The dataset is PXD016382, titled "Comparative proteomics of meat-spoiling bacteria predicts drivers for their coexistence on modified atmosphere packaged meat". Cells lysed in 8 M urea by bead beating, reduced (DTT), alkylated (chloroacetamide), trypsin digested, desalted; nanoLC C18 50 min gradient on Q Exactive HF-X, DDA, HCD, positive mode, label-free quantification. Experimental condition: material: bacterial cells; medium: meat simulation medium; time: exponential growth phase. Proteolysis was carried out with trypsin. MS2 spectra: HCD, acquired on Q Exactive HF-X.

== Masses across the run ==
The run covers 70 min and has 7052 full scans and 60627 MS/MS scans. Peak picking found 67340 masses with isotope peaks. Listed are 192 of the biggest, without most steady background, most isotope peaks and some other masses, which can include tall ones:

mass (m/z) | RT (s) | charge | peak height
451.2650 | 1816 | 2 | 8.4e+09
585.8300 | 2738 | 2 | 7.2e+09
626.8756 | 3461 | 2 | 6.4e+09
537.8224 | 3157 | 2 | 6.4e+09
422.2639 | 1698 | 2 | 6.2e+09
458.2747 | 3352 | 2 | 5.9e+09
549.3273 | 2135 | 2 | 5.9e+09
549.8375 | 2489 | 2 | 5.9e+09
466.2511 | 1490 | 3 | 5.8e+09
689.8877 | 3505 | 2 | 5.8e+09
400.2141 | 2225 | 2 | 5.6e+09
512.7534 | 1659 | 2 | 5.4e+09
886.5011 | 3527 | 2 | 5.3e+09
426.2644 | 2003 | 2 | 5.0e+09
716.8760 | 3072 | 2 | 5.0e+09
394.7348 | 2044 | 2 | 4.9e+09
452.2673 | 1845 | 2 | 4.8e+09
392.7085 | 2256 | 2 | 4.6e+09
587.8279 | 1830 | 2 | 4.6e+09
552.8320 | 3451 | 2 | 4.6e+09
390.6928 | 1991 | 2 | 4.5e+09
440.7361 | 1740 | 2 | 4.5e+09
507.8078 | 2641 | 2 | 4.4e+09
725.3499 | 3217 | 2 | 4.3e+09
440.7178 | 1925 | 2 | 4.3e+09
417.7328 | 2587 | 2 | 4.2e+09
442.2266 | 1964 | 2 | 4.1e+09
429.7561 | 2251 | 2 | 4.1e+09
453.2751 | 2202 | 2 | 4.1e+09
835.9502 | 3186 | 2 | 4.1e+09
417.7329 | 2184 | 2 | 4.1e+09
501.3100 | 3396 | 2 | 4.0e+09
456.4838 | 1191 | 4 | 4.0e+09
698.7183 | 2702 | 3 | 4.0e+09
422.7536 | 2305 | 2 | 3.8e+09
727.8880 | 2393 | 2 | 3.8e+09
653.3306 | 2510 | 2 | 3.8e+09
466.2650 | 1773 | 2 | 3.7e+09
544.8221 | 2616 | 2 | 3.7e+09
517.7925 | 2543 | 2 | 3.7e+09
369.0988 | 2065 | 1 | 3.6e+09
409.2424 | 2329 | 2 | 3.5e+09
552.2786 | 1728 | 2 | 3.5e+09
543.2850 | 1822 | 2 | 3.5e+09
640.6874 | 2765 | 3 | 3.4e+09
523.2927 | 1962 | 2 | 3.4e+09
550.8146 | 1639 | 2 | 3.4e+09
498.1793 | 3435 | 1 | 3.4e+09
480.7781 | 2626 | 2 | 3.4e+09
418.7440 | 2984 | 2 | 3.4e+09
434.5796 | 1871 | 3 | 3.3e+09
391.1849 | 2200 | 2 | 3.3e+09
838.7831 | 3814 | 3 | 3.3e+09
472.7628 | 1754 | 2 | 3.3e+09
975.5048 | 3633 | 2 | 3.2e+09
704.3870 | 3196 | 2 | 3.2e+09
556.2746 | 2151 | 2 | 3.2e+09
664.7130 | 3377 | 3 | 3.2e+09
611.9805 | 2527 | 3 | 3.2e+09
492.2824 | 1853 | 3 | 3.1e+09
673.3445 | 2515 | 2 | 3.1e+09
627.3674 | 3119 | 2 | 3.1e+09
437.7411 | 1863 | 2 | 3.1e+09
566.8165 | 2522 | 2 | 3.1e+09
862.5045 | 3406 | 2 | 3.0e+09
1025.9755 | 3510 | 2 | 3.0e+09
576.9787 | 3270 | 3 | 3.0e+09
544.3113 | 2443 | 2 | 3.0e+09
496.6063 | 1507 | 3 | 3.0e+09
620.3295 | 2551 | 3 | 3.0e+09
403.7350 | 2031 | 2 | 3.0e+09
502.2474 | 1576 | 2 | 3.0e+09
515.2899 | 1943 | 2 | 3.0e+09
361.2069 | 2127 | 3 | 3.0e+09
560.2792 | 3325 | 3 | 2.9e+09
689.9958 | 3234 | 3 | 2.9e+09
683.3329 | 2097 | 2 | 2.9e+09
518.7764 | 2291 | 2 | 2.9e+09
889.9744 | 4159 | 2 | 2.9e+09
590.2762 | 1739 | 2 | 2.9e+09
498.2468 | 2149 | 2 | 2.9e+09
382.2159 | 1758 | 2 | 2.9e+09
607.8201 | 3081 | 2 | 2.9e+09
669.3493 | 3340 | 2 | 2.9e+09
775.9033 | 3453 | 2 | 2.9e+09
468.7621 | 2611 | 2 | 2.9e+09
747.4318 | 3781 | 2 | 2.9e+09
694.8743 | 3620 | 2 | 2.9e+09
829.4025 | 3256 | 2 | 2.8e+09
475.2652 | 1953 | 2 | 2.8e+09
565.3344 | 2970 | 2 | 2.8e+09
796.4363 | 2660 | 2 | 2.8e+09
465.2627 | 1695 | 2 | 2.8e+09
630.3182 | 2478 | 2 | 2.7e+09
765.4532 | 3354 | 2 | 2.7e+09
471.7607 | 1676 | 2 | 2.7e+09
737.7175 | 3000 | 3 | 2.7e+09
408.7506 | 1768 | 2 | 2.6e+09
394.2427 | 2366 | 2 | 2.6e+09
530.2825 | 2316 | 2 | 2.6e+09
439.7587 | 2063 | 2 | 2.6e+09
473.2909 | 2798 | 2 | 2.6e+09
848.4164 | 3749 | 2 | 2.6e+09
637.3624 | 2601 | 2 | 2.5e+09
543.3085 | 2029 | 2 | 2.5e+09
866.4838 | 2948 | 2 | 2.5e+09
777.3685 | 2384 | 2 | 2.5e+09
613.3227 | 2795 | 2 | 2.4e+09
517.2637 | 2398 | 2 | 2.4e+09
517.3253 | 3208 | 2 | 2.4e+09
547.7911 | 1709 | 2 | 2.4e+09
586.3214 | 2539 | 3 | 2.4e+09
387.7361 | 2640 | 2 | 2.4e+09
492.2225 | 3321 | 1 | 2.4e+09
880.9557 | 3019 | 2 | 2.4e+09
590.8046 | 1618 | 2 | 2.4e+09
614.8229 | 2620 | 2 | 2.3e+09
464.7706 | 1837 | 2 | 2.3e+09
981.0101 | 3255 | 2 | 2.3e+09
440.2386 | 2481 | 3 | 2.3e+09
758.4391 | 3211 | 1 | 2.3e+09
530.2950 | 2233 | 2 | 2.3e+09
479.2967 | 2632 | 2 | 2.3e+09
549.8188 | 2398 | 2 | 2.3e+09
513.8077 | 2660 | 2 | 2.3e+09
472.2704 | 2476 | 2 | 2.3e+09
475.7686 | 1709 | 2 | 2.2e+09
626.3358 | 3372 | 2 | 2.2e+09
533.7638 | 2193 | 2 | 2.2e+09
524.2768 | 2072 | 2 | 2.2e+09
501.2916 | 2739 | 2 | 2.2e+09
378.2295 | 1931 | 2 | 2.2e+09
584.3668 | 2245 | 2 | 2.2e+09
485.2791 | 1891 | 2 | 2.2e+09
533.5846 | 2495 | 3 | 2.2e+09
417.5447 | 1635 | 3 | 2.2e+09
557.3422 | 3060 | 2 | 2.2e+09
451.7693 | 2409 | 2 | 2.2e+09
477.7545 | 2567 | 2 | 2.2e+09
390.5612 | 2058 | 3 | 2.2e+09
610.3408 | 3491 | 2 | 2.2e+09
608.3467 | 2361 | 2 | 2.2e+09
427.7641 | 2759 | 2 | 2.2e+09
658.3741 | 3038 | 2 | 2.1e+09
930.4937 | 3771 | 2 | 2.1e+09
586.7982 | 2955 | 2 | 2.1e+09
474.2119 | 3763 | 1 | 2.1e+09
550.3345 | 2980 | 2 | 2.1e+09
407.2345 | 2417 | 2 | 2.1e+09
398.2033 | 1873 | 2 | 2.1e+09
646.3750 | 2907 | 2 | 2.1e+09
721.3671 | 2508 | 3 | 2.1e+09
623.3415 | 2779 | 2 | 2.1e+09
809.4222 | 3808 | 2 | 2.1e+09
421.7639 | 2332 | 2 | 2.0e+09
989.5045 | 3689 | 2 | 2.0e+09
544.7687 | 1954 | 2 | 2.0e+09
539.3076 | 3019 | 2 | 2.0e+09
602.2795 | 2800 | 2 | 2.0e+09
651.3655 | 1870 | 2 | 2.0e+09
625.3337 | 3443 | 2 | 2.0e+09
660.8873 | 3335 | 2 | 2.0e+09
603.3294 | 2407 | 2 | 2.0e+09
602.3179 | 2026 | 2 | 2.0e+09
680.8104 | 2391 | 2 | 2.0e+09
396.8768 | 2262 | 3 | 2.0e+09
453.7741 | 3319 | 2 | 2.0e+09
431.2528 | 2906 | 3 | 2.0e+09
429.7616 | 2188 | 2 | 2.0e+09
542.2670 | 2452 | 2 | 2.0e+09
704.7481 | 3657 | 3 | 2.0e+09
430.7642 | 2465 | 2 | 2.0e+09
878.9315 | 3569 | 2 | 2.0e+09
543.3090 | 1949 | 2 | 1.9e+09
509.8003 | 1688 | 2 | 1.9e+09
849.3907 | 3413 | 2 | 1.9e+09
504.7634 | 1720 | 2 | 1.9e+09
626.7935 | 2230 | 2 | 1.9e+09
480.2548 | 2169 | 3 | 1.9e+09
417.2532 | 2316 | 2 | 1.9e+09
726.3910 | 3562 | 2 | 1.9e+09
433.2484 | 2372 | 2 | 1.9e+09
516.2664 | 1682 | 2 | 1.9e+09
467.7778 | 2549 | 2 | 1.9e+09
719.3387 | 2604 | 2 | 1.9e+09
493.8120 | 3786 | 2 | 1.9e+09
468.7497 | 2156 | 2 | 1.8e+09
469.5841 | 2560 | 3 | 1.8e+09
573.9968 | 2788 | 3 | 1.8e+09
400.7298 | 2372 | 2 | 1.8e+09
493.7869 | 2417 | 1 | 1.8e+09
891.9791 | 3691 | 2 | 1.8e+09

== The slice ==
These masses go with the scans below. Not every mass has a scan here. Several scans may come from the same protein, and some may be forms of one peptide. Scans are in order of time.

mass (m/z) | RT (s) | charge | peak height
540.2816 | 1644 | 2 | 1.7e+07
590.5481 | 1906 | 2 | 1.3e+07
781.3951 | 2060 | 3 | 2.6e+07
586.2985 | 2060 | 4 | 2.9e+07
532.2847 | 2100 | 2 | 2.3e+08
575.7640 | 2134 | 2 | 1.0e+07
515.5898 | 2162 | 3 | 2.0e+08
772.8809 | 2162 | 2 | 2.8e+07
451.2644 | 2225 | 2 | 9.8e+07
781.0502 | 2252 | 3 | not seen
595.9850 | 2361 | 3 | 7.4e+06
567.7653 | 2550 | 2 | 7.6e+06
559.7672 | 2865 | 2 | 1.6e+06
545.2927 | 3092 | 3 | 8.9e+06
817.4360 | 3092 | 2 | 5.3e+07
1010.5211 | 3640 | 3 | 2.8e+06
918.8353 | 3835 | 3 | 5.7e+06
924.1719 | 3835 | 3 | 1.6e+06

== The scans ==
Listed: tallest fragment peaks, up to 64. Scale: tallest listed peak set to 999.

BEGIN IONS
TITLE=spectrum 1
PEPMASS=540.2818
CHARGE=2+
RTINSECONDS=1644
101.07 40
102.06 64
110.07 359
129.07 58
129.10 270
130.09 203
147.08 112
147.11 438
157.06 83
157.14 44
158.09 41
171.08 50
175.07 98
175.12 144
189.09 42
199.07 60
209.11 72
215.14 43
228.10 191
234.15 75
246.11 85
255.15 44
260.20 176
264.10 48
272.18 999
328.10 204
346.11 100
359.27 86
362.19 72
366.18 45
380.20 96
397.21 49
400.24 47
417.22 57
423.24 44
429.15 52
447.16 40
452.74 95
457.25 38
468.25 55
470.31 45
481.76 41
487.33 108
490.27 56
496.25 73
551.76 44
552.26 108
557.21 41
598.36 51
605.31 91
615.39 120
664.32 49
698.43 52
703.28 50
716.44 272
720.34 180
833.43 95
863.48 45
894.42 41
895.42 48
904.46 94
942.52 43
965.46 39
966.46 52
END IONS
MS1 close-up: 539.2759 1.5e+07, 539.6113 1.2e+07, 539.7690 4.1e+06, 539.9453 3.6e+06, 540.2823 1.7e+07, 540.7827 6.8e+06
Peak labels: y1 +K (147.11), y2 +I (260.20), y3 +V (359.27), y4 +Q (487.33), y5 +Q (615.39), y6 +T (716.44), y7 +M[+15.9949] (863.48), y1-H2O (129.10), y1-NH3 (130.09), y4-NH3 (470.31), y5-NH3 (598.36), y6-H2O (698.43), y7-H2O^2+ (423.24), b2-H2O (199.07), b3-H2O (346.11), b4-H2O (447.16), b6-H2O (703.28), a1 (102.06), a2 (189.09), TQQV internal (457.25), imm(Q) (101.07)
Putative IDs:
#1 ESM[+15.9949]TQQVIK [confident]

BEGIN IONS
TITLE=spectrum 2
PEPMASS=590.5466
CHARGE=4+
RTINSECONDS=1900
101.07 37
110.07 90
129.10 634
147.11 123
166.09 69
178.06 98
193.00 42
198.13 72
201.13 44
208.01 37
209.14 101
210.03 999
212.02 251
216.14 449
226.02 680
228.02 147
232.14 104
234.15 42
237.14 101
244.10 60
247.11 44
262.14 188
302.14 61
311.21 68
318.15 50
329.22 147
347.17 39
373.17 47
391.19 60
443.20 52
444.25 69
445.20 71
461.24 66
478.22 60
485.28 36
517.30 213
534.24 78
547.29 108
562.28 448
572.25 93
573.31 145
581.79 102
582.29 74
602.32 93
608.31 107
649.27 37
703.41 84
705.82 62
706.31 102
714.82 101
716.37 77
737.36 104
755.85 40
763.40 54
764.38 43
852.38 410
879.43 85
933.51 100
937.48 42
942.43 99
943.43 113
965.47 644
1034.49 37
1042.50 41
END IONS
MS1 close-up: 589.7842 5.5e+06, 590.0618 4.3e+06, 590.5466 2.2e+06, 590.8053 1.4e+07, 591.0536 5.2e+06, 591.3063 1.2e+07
Peak labels: y1 +K (147.11), y2 +S (234.15), y5 +PSV (517.30), y7 +SV (703.41), b12^2+ (714.82), y1-H2O (129.10), y2-H2O (216.14), b8-H2O (965.47), b12-H2O^2+ (705.82), b12-NH3^2+ (706.31), b13-NH3^2+ (755.85), a1 (101.07), imm(H) (110.07)
Putative IDs:
#1 QVIM[+15.9949]SHRDDTDNVQSVPSVSK with an M+1 precursor [likely]

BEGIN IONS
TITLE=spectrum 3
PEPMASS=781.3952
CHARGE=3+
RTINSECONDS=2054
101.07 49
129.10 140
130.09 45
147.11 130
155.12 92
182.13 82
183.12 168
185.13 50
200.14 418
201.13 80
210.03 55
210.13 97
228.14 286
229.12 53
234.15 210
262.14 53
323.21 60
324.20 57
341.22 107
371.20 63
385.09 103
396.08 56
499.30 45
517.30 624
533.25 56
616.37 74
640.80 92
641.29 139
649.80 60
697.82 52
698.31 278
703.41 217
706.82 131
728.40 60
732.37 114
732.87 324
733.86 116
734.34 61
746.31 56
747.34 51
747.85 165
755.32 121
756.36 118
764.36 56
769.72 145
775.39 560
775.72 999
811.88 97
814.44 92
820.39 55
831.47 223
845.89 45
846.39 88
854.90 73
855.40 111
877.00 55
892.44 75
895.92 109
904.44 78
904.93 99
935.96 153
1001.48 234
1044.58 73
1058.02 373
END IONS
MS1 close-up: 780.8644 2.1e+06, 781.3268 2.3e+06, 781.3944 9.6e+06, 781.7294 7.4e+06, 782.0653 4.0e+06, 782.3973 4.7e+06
Peak labels: y1 +K (147.11), y2 +S (234.15), y5 +PSV (517.30), y6 +V (616.37), y7 +S (703.41), y8 +Q (831.47), y10 +NV (1044.58), y16^2+ (892.44), y17^2+ +S (935.96), y18^2+ +M (1001.48), y19^2+ +I (1058.02), b2 +QV (228.14), b3 +I (341.22), b11^2+ (649.80), b12^2+ +N (706.82), b13^2+ +V (756.36), b14^2+ +Q (820.39), y1-H2O (129.10), y1-NH3 (130.09), y5-H2O (499.30), y8-NH3 (814.44), b2-H2O (210.13), b3-H2O (323.21), b3-NH3 (324.20), b9-NH3^2+ (533.25), b11-H2O^2+ (640.80), b11-NH3^2+ (641.29), b12-H2O^2+ (697.82), b12-NH3^2+ (698.31), b13-NH3^2+ (747.85), b14-NH3^2+ (811.88), b15-H2O^2+ (854.90), b15-NH3^2+ (855.40), b16-H2O^2+ (904.44), b16-NH3^2+ (904.93), a1 (101.07), a2 (200.14), p-H2O^3+ (775.39), p-NH3^3+ (775.72), SVPS internal (371.20)
Putative IDs:
#1 QVIMSHRDDTDNVQSVPSVSK [confident]

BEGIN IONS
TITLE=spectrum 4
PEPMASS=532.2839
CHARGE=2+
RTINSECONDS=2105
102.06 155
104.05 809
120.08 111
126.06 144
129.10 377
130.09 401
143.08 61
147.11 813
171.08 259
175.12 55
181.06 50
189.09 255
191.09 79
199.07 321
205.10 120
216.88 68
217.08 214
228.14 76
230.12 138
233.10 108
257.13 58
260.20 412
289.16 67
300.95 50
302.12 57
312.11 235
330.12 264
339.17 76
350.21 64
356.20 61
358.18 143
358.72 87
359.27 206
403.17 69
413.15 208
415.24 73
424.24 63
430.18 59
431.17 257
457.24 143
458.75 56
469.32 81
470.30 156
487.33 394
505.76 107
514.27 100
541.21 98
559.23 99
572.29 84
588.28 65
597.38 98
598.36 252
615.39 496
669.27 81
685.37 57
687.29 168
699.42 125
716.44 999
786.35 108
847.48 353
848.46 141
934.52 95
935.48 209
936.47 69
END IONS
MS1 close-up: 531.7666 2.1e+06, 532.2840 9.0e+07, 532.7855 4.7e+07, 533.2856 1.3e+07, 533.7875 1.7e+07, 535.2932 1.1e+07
Against scan 1, this peptide measures about 16.00 Da lighter. The peaks in common include that scan's y1, y2, y3, y4, y5 and y6. Shifted by that mass: that scan's y7 to 847.48.
Peak labels: y1 +K (147.11), y2 +I (260.20), y3 +V (359.27), y4 +Q (487.33), y5 +Q (615.39), y6 +T (716.44), y6^2+ (358.72), y7 +M (847.48), y7^2+ (424.24), y8 +S (934.52), b2 +ES (217.08), y1-H2O (129.10), y1-NH3 (130.09), y4-NH3 (470.30), y5-NH3 (598.36), y6-NH3 (699.42), y6-NH3^2+ (350.21), y7-H2O^2+ (415.24), y8-H2O^2+ (458.75), b2-H2O (199.07), b3-H2O (330.12), b4-H2O (431.17), b5-H2O (559.23), b6-H2O (687.29), b7-H2O (786.35), a1 (102.06), a2 (189.09), MT-CO internal (205.10), QV internal (228.14), TQ internal (230.12), MT internal (233.10), QQ internal (257.13), QQV internal (356.20), TQQ internal (358.18), TQQV internal (457.24), imm(M) (104.05)
Putative IDs:
#1 ESMTQQVIK [confident]

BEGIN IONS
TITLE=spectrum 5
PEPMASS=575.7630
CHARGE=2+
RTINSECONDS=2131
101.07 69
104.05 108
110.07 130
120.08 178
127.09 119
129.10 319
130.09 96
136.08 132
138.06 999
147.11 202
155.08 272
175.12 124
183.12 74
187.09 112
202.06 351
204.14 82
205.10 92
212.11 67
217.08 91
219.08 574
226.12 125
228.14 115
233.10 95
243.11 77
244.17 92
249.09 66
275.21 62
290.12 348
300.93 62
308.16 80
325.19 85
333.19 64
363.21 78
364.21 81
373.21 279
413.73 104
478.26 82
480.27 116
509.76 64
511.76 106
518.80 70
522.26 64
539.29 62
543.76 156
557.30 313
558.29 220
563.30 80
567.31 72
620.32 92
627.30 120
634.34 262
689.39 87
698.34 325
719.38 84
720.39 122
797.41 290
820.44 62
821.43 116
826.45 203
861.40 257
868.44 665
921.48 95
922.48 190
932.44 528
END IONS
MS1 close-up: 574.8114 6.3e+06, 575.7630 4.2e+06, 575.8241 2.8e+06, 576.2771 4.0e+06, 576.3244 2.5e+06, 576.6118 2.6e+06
Peak labels: y1 +R (175.12), y3 +AS (333.19), y4 +F (480.27), y5 +M[+15.9949] (627.30), y6 +A (698.34), y7 +Y (861.40), y8 +A (932.44), b2 +AM[+15.9949] (219.08), b3 +A (290.12), y5-CH4SO (563.30), y6-CH4SO (634.34), y7-CH4SO (797.41), y8-CH4SO (868.44), b2-CH4SO (155.08), b3-CH4SO (226.12), p-CH4SO^2+ (543.76), imm(M) (104.05), imm(F) (120.08), imm(Y) (136.08)
Putative IDs:
#1 AM[+15.9949]AYAM[+15.9949]FASR [confident]

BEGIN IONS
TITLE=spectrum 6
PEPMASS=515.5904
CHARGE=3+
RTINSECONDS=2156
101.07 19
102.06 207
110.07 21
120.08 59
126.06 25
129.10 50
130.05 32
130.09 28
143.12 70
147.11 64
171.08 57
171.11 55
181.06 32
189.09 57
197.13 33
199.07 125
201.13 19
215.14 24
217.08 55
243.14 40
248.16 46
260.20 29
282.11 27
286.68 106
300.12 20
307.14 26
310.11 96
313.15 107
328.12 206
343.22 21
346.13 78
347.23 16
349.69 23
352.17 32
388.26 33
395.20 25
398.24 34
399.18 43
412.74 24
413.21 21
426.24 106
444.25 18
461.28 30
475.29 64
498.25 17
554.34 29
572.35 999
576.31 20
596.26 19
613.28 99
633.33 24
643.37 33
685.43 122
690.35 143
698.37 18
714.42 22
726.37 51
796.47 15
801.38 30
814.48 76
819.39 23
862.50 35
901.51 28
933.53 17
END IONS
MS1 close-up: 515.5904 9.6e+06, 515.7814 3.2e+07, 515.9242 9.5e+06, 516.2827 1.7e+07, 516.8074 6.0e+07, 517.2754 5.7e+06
Peak labels: y1 +K (147.11), y2 +T (248.16), y3 +V (347.23), y4 +N (461.28), y5 +D (576.31), y6 +G (633.33), y7 +G (690.35), y8 +E (819.39), b3 +FNH (399.18), b4 +V (498.25), b5 +D (613.28), b5^2+ (307.14), b6 +L (726.37), y1-H2O (129.10), y1-NH3 (130.09), y4-NH3 (444.25), y8-H2O (801.38), b5-NH3 (596.26), a6 (698.37), imm(E) (102.06), imm(H) (110.07), imm(F) (120.08)
Putative IDs:
#1 FNHVDLEGGDNVTK [confident]
Probably mixed in: ESELPSGAIK/2 at m/z 515.78, with b2 (217.08), y2 (260.20), b3 (346.13), y4 (388.26), y5 (475.29), y6 (572.35), y7 (685.43), y8 (814.48), y9 (901.51)

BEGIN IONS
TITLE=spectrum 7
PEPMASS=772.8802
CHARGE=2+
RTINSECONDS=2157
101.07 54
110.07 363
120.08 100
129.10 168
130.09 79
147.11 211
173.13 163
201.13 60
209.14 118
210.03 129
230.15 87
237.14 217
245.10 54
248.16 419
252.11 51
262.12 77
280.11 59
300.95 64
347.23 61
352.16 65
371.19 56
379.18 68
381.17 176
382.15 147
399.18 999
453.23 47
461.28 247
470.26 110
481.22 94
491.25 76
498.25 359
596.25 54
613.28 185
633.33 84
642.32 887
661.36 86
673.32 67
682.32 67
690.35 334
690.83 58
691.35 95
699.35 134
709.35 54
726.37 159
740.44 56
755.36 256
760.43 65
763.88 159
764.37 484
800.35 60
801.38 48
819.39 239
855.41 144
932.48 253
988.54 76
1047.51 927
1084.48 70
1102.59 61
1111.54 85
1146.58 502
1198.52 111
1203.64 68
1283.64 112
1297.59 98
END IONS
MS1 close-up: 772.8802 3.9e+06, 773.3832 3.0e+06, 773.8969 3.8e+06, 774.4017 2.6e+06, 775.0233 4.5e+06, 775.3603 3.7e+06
Same neutral mass as scan 6, in a different charge state and at about the same time. The peaks in common include scan 6's b6, y1, y2, y3, y4, y6, y7 and y8.
Peak labels: y1 +K (147.11), y2 +T (248.16), y3 +V (347.23), y4 +N (461.28), y6 +GD (633.33), y7 +G (690.35), y8 +E (819.39), y9 +L (932.48), y10 +D (1047.51), y11 +V (1146.58), y12 +H (1283.64), y12^2+ (642.32), y13^2+ +N (699.35), b2 +FN (262.12), b3 +H (399.18), b4 +V (498.25), b5 +D (613.28), b6 +L (726.37), b7 +E (855.41), b10 +GGD (1084.48), b11 +N (1198.52), b12 +V (1297.59), y1-H2O (129.10), y1-NH3 (130.09), y2-H2O (230.15), y8-H2O (801.38), y13-NH3^2+ (690.83), b2-NH3 (245.10), b3-H2O (381.17), b3-NH3 (382.15), b4-NH3 (481.22), b5-NH3 (596.25), a3 (371.19), a4 (470.26), p-H2O^2+ (763.88), p-NH3^2+ (764.37), VT-CO internal (173.13), VT internal (201.13), HV-CO internal (209.14), HV internal (237.14), NH internal (252.11), HVD internal (352.16), imm(H) (110.07), imm(F) (120.08)
Putative IDs:
#1 FNHVDLEGGDNVTK [confident]

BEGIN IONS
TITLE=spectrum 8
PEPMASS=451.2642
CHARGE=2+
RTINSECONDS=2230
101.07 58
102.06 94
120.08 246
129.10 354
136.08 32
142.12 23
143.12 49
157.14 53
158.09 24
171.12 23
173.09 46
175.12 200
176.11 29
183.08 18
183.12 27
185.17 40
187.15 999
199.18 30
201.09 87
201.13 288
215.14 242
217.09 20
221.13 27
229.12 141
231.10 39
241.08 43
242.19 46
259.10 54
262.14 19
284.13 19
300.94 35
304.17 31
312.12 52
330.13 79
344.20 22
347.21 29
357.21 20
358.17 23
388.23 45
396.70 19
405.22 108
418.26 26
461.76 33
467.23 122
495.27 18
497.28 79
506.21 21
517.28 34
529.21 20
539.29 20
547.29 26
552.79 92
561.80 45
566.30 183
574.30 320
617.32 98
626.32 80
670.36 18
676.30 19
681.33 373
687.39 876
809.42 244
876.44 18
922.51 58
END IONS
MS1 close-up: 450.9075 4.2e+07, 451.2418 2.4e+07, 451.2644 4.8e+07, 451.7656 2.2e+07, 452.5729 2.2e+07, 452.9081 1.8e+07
Peak labels: y1 +R (175.12), y3 +NV (388.23), y4 +E (517.28), y5 +G (574.30), y6 +L (687.39), y6^2+ (344.20), b2 +TI (215.14), y1-NH3 (158.09), y6-NH3 (670.36), a2 (187.15), LG-CO internal (143.12), LG internal (171.12), imm(E) (102.06)
Putative IDs:
#1 TILGENVR [confident]
Probably mixed in: VEEALKDVYER/3 at m/z 450.91, with b2 (229.12), y2 (304.17), b3 (358.17), y3 (467.23), y4 (566.30), y5 (681.33), y6 (809.42), y7 (922.51)

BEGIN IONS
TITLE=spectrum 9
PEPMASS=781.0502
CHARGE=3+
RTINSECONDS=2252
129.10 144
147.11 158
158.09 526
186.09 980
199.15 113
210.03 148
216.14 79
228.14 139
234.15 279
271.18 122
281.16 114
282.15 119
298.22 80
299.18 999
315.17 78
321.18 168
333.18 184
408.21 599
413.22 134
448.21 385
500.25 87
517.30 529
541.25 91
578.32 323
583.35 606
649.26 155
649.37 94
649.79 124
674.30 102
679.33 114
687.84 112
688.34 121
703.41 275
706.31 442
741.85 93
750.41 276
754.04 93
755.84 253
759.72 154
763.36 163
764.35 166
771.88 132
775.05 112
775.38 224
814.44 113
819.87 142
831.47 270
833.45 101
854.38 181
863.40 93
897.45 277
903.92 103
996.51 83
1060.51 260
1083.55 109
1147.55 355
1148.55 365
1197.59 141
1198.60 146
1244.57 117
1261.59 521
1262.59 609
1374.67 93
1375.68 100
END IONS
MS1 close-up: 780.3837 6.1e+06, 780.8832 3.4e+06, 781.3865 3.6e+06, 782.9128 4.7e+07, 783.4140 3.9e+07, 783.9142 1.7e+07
Against scan 3, this peptide measures about 1.04 Da lighter. Shared peaks include that scan's y1, y2, y5, y7 and y8. Shifted by that mass, divided by the ion's charge: scan 3's b12^2+ to 706.31, b13^2+ to 755.84, b14^2+ to 819.87.
Peak labels: y1 +K (147.11), y2 +S (234.15), y5 +PSV (517.30), y7 +SV (703.41), y8 +Q (831.47), y13 (1375.68), y13^2+ (688.34), b9^2+ (541.25), b12^2+ +TDN (706.31), b13^2+ +V (755.84), b14^2+ +Q (819.87), b15^2+ +S (863.40), y1-H2O (129.10), y2-H2O (216.14), y8-NH3 (814.44), b15-H2O^2+ (854.38), b16-H2O^2+ (903.92), p-CH4SO^3+ (759.72), p-H2O^3+ (775.05), p-NH3^3+ (775.38), VQS internal (315.17)
Putative IDs:
#1 [-17.0265]-QVIM[+15.9949]SHRDDTDNVQSVPSVSK [probable]
Probably mixed in: NALNSYM[+15.9949]TAGISSSK/2 at m/z 780.38, with b2 (186.09), b3 (299.18), y3 (321.18), y4 (408.21), b4 (413.22), b5 (500.25), y6 (578.32), y8 (750.41), y9 (897.45), y10 (1060.51), y11 (1147.55), y12 (1261.59), y13 (1374.67)

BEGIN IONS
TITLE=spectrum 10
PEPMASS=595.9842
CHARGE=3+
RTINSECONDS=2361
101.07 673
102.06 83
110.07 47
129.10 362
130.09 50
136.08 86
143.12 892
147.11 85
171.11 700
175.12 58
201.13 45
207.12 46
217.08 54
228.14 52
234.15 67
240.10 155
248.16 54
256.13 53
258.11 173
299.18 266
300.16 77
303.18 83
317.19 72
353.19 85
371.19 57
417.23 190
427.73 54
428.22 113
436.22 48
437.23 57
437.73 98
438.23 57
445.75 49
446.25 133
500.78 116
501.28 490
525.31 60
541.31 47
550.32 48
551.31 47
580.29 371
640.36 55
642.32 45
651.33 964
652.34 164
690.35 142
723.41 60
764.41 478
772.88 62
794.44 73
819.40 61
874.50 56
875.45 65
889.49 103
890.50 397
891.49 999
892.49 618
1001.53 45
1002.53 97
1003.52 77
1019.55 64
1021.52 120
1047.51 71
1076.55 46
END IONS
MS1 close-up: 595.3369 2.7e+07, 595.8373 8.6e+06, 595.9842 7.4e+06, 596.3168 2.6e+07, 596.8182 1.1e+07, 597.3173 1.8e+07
Relative to scan 6, the neutral mass is about 241.18 Da heavier. Shared peaks include scan 6's y1, y2, y7 and y8. Moved by the same mass, divided by the ion's charge: that scan's b3 to 640.36 (b5 here), b5^2+ to 427.73 (b7^2+ here).
Peak labels: y1 +K (147.11), y2 +T (248.16), y7 (690.35), y8 +E (819.40), y10 +DL (1047.51), y12^2+ +HV (642.32), y14^2+ +FN (772.88), b5 (640.36), b7^2+ +VD (427.73), y1-H2O (129.10), y1-NH3 (130.09), imm(E) (102.06), imm(H) (110.07)
Putative IDs:
#1 LKFNHVDLEGGDNVTK [probable]
Probably mixed in: GLEQIAYNQR/2 at m/z 596.32, with b2 (171.11), y1 (175.12), b3 (300.16), y2 (303.18), y3 (417.23), b4 (428.22), b5 (541.31), y4 (580.29), y5 (651.33), y6 (764.41), y8 (1021.52)

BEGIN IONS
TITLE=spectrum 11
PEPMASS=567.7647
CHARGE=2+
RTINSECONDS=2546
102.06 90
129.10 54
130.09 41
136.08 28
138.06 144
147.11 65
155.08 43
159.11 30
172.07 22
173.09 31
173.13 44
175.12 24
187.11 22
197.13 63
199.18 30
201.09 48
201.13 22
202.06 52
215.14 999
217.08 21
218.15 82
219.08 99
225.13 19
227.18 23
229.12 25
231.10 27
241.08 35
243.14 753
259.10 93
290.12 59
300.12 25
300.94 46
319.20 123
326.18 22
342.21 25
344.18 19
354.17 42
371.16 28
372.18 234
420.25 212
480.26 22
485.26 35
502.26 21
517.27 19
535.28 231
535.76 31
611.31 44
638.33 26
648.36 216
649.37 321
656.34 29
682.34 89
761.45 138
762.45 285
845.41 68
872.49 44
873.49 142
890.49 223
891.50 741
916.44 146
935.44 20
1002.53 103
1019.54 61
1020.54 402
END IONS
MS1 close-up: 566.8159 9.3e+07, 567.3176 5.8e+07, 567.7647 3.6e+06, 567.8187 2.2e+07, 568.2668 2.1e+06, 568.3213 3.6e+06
Relative to scan 5, this peptide measures about 16.00 Da lighter. The peaks in common include scan 5's b2, b3, y1 and y4. Moved by the same mass: scan 5's y5 to 611.31, y6 to 682.34, y7 to 845.41, y8 to 916.44.
Peak labels: y1 +R (175.12), y4 +FAS (480.26), y5 +M (611.31), y6 +A (682.34), y7 +Y (845.41), y8 +A (916.44), b2 +AM[+15.9949] (219.08), b3 +A (290.12), b2-CH4SO (155.08), p-CH4SO^2+ (535.76), imm(Y) (136.08)
Putative IDs:
#1 AM[+15.9949]AYAMFASR [probable]
Probably mixed in: IEELLDTTAK/2 at m/z 566.82, with y1 (147.11), y2 (218.15), b2 (243.14), y3 (319.20), b3 (372.18), y4 (420.25), y5 (535.28), y6 (648.36), y7 (761.45), y8 (890.49), y9 (1019.54)

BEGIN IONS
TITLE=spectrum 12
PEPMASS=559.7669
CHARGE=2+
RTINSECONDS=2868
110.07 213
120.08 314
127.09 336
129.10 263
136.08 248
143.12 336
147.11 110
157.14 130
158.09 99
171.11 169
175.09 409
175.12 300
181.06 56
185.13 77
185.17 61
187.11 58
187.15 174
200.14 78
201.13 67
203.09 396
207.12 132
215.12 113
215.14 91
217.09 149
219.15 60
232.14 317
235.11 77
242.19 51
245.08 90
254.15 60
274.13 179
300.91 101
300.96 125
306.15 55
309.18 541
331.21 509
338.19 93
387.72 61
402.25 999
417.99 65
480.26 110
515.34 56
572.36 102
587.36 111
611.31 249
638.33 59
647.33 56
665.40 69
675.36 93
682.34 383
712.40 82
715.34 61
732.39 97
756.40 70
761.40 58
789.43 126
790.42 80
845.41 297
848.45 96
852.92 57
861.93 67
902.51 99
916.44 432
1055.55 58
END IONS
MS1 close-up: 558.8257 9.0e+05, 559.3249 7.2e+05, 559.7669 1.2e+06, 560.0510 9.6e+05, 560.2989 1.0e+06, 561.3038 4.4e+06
Against scan 11, this peptide measures about 16.00 Da lighter. The peaks in common include scan 11's y1, y4, y5, y6, y7 and y8. Shifted by that mass: that scan's b2 to 203.09, b3 to 274.13.
Peak labels: y1 +R (175.12), y4 +FAS (480.26), y5 +M (611.31), y6 +A (682.34), y7 +Y (845.41), y8 +A (916.44), b2 +AM (203.09), b3 +A (274.13), y1-NH3 (158.09), a2 (175.09), AYA internal (306.15), imm(F) (120.08), imm(Y) (136.08)
Putative IDs:
#1 AMAYAMFASR [confident]
Probably mixed in: DEDNKLQLVHTLNGSGLAVGR/4 at m/z 559.81, with y2 (232.14), b2 (245.08), y3 (331.21), y4 (402.25), y5 (515.34), y6 (572.36), b6 (715.34), b9 (1055.55)

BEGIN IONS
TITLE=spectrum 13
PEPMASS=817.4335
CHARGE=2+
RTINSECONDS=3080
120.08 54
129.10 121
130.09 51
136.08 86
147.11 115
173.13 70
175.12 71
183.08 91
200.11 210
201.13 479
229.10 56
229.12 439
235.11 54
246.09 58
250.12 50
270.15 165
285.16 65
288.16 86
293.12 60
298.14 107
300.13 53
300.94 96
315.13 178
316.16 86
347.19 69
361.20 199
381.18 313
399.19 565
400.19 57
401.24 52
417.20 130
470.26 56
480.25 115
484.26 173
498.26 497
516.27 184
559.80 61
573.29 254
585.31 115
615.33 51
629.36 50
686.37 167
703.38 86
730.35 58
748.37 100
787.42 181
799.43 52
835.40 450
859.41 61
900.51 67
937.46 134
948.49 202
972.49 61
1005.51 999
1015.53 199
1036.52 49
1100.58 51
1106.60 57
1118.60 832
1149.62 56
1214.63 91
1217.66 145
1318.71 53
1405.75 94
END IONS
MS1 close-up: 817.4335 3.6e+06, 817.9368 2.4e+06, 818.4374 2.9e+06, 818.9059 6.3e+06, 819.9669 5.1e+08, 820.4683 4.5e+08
Peak labels: y1 +K (147.11), y3 +AE (347.19), y4 +H (484.26), y5 +T (585.31), y6 +Y (748.37), y7 +S (835.40), y8 +I (948.49), y9 +G (1005.51), y10 +L (1118.60), y10^2+ (559.80), y11 +V (1217.66), y12 +T (1318.71), y13 +S (1405.75), y13^2+ (703.38), b2 +DI (229.12), b3 +S (316.16), b4 +T (417.20), b5 +V (516.27), b6 +L (629.36), b7 +G (686.37), y1-H2O (129.10), y1-NH3 (130.09), y6-H2O (730.35), y10-H2O (1100.58), b3-H2O (298.14), b4-H2O (399.19), b5-H2O (498.26), a2 (201.13), a3 (288.16), ISTV internal (401.24), imm(Y) (136.08)
Putative IDs:
#1 DISTVLGISYTHAEK [confident]

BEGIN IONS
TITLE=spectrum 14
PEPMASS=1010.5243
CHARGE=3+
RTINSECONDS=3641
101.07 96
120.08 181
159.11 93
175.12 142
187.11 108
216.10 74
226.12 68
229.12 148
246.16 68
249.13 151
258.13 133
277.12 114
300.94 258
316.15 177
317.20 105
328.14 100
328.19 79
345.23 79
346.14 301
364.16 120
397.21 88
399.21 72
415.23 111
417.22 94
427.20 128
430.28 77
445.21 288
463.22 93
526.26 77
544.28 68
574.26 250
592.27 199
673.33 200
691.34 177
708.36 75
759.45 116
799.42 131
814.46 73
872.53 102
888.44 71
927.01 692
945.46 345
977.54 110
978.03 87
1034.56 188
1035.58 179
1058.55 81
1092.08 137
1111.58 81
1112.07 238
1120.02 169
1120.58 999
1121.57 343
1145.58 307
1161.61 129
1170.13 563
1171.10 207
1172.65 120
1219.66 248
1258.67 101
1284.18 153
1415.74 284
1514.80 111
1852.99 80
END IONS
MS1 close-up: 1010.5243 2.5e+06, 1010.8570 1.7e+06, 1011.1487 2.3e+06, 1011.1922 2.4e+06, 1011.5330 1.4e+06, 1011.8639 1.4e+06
Peak labels: y1 +R (175.12), y2 +A (246.16), y3 +A (317.20), y4 +I (430.28), y7 +SEI (759.45), y8 +L (872.53), y9 +Y (1035.58), y10 +H (1172.65), y12 +NE (1415.74), y12^2+ (708.36), y13 +V (1514.80), y14^2+ +L (814.46), y16 +PQ (1852.99), y16^2+ (927.01), y17^2+ +T (977.54), y18^2+ +N (1034.56), y19^2+ +D (1092.08), y20^2+ +G (1120.58), y21^2+ +V (1170.13), y22^2+ +V (1219.66), y23^2+ +E (1284.18), b2 +EF (277.12), b3 +S (364.16), b4 +V (463.22), b5 +E (592.27), b6 +V (691.34), y6-NH3^2+ (328.19), y20-H2O^2+ (1111.58), y20-NH3^2+ (1112.07), y21-NH3^2+ (1161.61), b3-H2O (346.14), b4-H2O (445.21), b5-H2O (574.26), b6-H2O (673.33), a2 (249.13), SV-CO internal (159.11), SV internal (187.11), NT internal (216.10), PQ internal (226.12), VE internal (229.12), SVE internal (316.15), SVEV internal (415.23), imm(Q) (101.07), imm(F) (120.08)
Putative IDs:
#1 EFSVEVVGDNTPQLVNEHYLSEIIAAR [confident]

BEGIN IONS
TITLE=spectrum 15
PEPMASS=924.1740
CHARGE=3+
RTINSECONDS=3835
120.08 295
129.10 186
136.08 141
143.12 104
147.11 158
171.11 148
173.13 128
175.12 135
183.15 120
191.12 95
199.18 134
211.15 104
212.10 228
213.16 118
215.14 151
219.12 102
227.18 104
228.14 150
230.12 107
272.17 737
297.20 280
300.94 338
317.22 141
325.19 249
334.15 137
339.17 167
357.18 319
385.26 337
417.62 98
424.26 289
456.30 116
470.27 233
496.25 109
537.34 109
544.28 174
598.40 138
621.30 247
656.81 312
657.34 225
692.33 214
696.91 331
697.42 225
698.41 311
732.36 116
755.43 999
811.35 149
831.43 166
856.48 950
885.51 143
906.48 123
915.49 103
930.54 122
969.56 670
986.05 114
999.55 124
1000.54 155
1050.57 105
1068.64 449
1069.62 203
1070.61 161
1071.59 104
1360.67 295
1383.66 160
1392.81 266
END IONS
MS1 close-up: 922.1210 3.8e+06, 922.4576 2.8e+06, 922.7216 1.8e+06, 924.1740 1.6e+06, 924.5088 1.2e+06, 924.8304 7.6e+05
Peak labels: y1 +R (175.12), y2 +P (272.17), y3 +L (385.26), y4 +A (456.30), y7 +GNA (698.41), y8 +G (755.43), y9 +T (856.48), y10 +L (969.56), y11 +V (1068.64), y15 (1392.81), y15^2+ (696.91), b2 +AF (219.12), b3 +D (334.15), b5 +PL (544.28), b7 +ST (732.36), b8 +V (831.43), a2 (191.12), GL-CO internal (143.12), GL internal (171.11), PL-CO internal (183.15), PL internal (211.15), PGG internal (212.10), IV internal (213.16), LT internal (215.14), LN internal (228.14), PGGI internal (325.19), PGGIV internal (424.26), PGGIVL internal (537.34), imm(F) (120.08)
Putative IDs:
#1 AFDPLSTVNGLNM[+15.9949]PGGIVLTGGNAALPR with an M+2 precursor [likely]
#2 AFDPLSTVN[+0.9840]GLNM[+15.9949]PGGIVLTGGNAALPR with an M+1 precursor [unlikely]

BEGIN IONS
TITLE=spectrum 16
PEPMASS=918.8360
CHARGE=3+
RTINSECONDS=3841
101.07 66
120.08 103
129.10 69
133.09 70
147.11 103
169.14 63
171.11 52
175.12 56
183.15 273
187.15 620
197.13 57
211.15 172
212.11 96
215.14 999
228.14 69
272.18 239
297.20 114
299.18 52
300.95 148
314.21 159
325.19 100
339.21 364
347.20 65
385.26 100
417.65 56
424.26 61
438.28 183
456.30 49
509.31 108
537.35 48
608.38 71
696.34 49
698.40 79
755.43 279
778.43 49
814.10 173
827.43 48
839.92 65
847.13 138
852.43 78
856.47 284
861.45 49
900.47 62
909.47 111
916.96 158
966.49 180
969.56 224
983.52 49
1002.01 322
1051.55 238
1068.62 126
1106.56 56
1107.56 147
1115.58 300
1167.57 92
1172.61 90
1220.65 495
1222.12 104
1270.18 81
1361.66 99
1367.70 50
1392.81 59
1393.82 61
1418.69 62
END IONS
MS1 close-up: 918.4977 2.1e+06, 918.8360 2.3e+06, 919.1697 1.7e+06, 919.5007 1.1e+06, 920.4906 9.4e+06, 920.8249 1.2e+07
Peak labels: y1 +R (175.12), y2 +P (272.18), y3 +L (385.26), y4 +A (456.30), y7 +GNA (698.40), y8 +G (755.43), y9 +T (856.47), y10 +L (969.56), y11 +V (1068.62), y15 (1392.81), b11 (1115.58), PGG internal (212.11), GGI internal (228.14), VLT internal (314.21), PGGI internal (325.19), PGGIV internal (424.26), PGGIVL internal (537.35), imm(F) (120.08), y15 iso1 (1393.82)
Putative IDs:
#1 AFDPLSTVNGLNMPGGIVLTGGNAALPR with an M+2 precursor [likely]
#2 AFDPLSTVN[+0.9840]GLNMPGGIVLTGGNAALPR with an M+1 precursor [unlikely]

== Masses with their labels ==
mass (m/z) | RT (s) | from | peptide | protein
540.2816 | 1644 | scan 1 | ESM[+15.9949]TQQVIK | ftsA
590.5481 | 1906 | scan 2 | QVIM[+15.9949]SHRDDTDNVQSVPSVSK with an M+1 precursor (uncertain) | ftsA, if the peptide is right
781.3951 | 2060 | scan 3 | QVIMSHRDDTDNVQSVPSVSK | ftsA
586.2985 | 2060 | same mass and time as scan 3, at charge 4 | QVIMSHRDDTDNVQSVPSVSK | ftsA
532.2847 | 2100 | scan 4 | ESMTQQVIK | ftsA
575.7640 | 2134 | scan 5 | AM[+15.9949]AYAM[+15.9949]FASR | ftsA
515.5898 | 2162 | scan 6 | FNHVDLEGGDNVTK | ftsA
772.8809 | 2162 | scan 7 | FNHVDLEGGDNVTK | ftsA
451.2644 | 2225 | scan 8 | TILGENVR | ftsA
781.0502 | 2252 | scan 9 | [-17.0265]-QVIM[+15.9949]SHRDDTDNVQSVPSVSK | ftsA
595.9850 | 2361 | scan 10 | LKFNHVDLEGGDNVTK | ftsA
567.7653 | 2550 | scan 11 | AM[+15.9949]AYAMFASR | ftsA
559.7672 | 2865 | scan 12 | AMAYAMFASR | ftsA
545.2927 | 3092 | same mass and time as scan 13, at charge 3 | DISTVLGISYTHAEK | ftsA
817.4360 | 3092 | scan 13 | DISTVLGISYTHAEK | ftsA
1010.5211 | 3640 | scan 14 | EFSVEVVGDNTPQLVNEHYLSEIIAAR | ftsA
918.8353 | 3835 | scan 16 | AFDPLSTVNGLNMPGGIVLTGGNAALPR with an M+2 precursor (uncertain) | ftsA
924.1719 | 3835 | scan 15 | AFDPLSTVNGLNM[+15.9949]PGGIVLTGGNAALPR with an M+2 precursor (uncertain) | ftsA

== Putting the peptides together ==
- Scans 1, 3, 4, 5, 6, 7, 8, 9, 10, 11, 12, 13, 14, 15 and 16: 9 peptides of Cell division protein FtsA (ftsA, A0AB35FZ09). These scans cover residues 224-254, 272-298, 306-333, 340-347 and 364-403 of its 449 residues. Scan 2 may belong here too.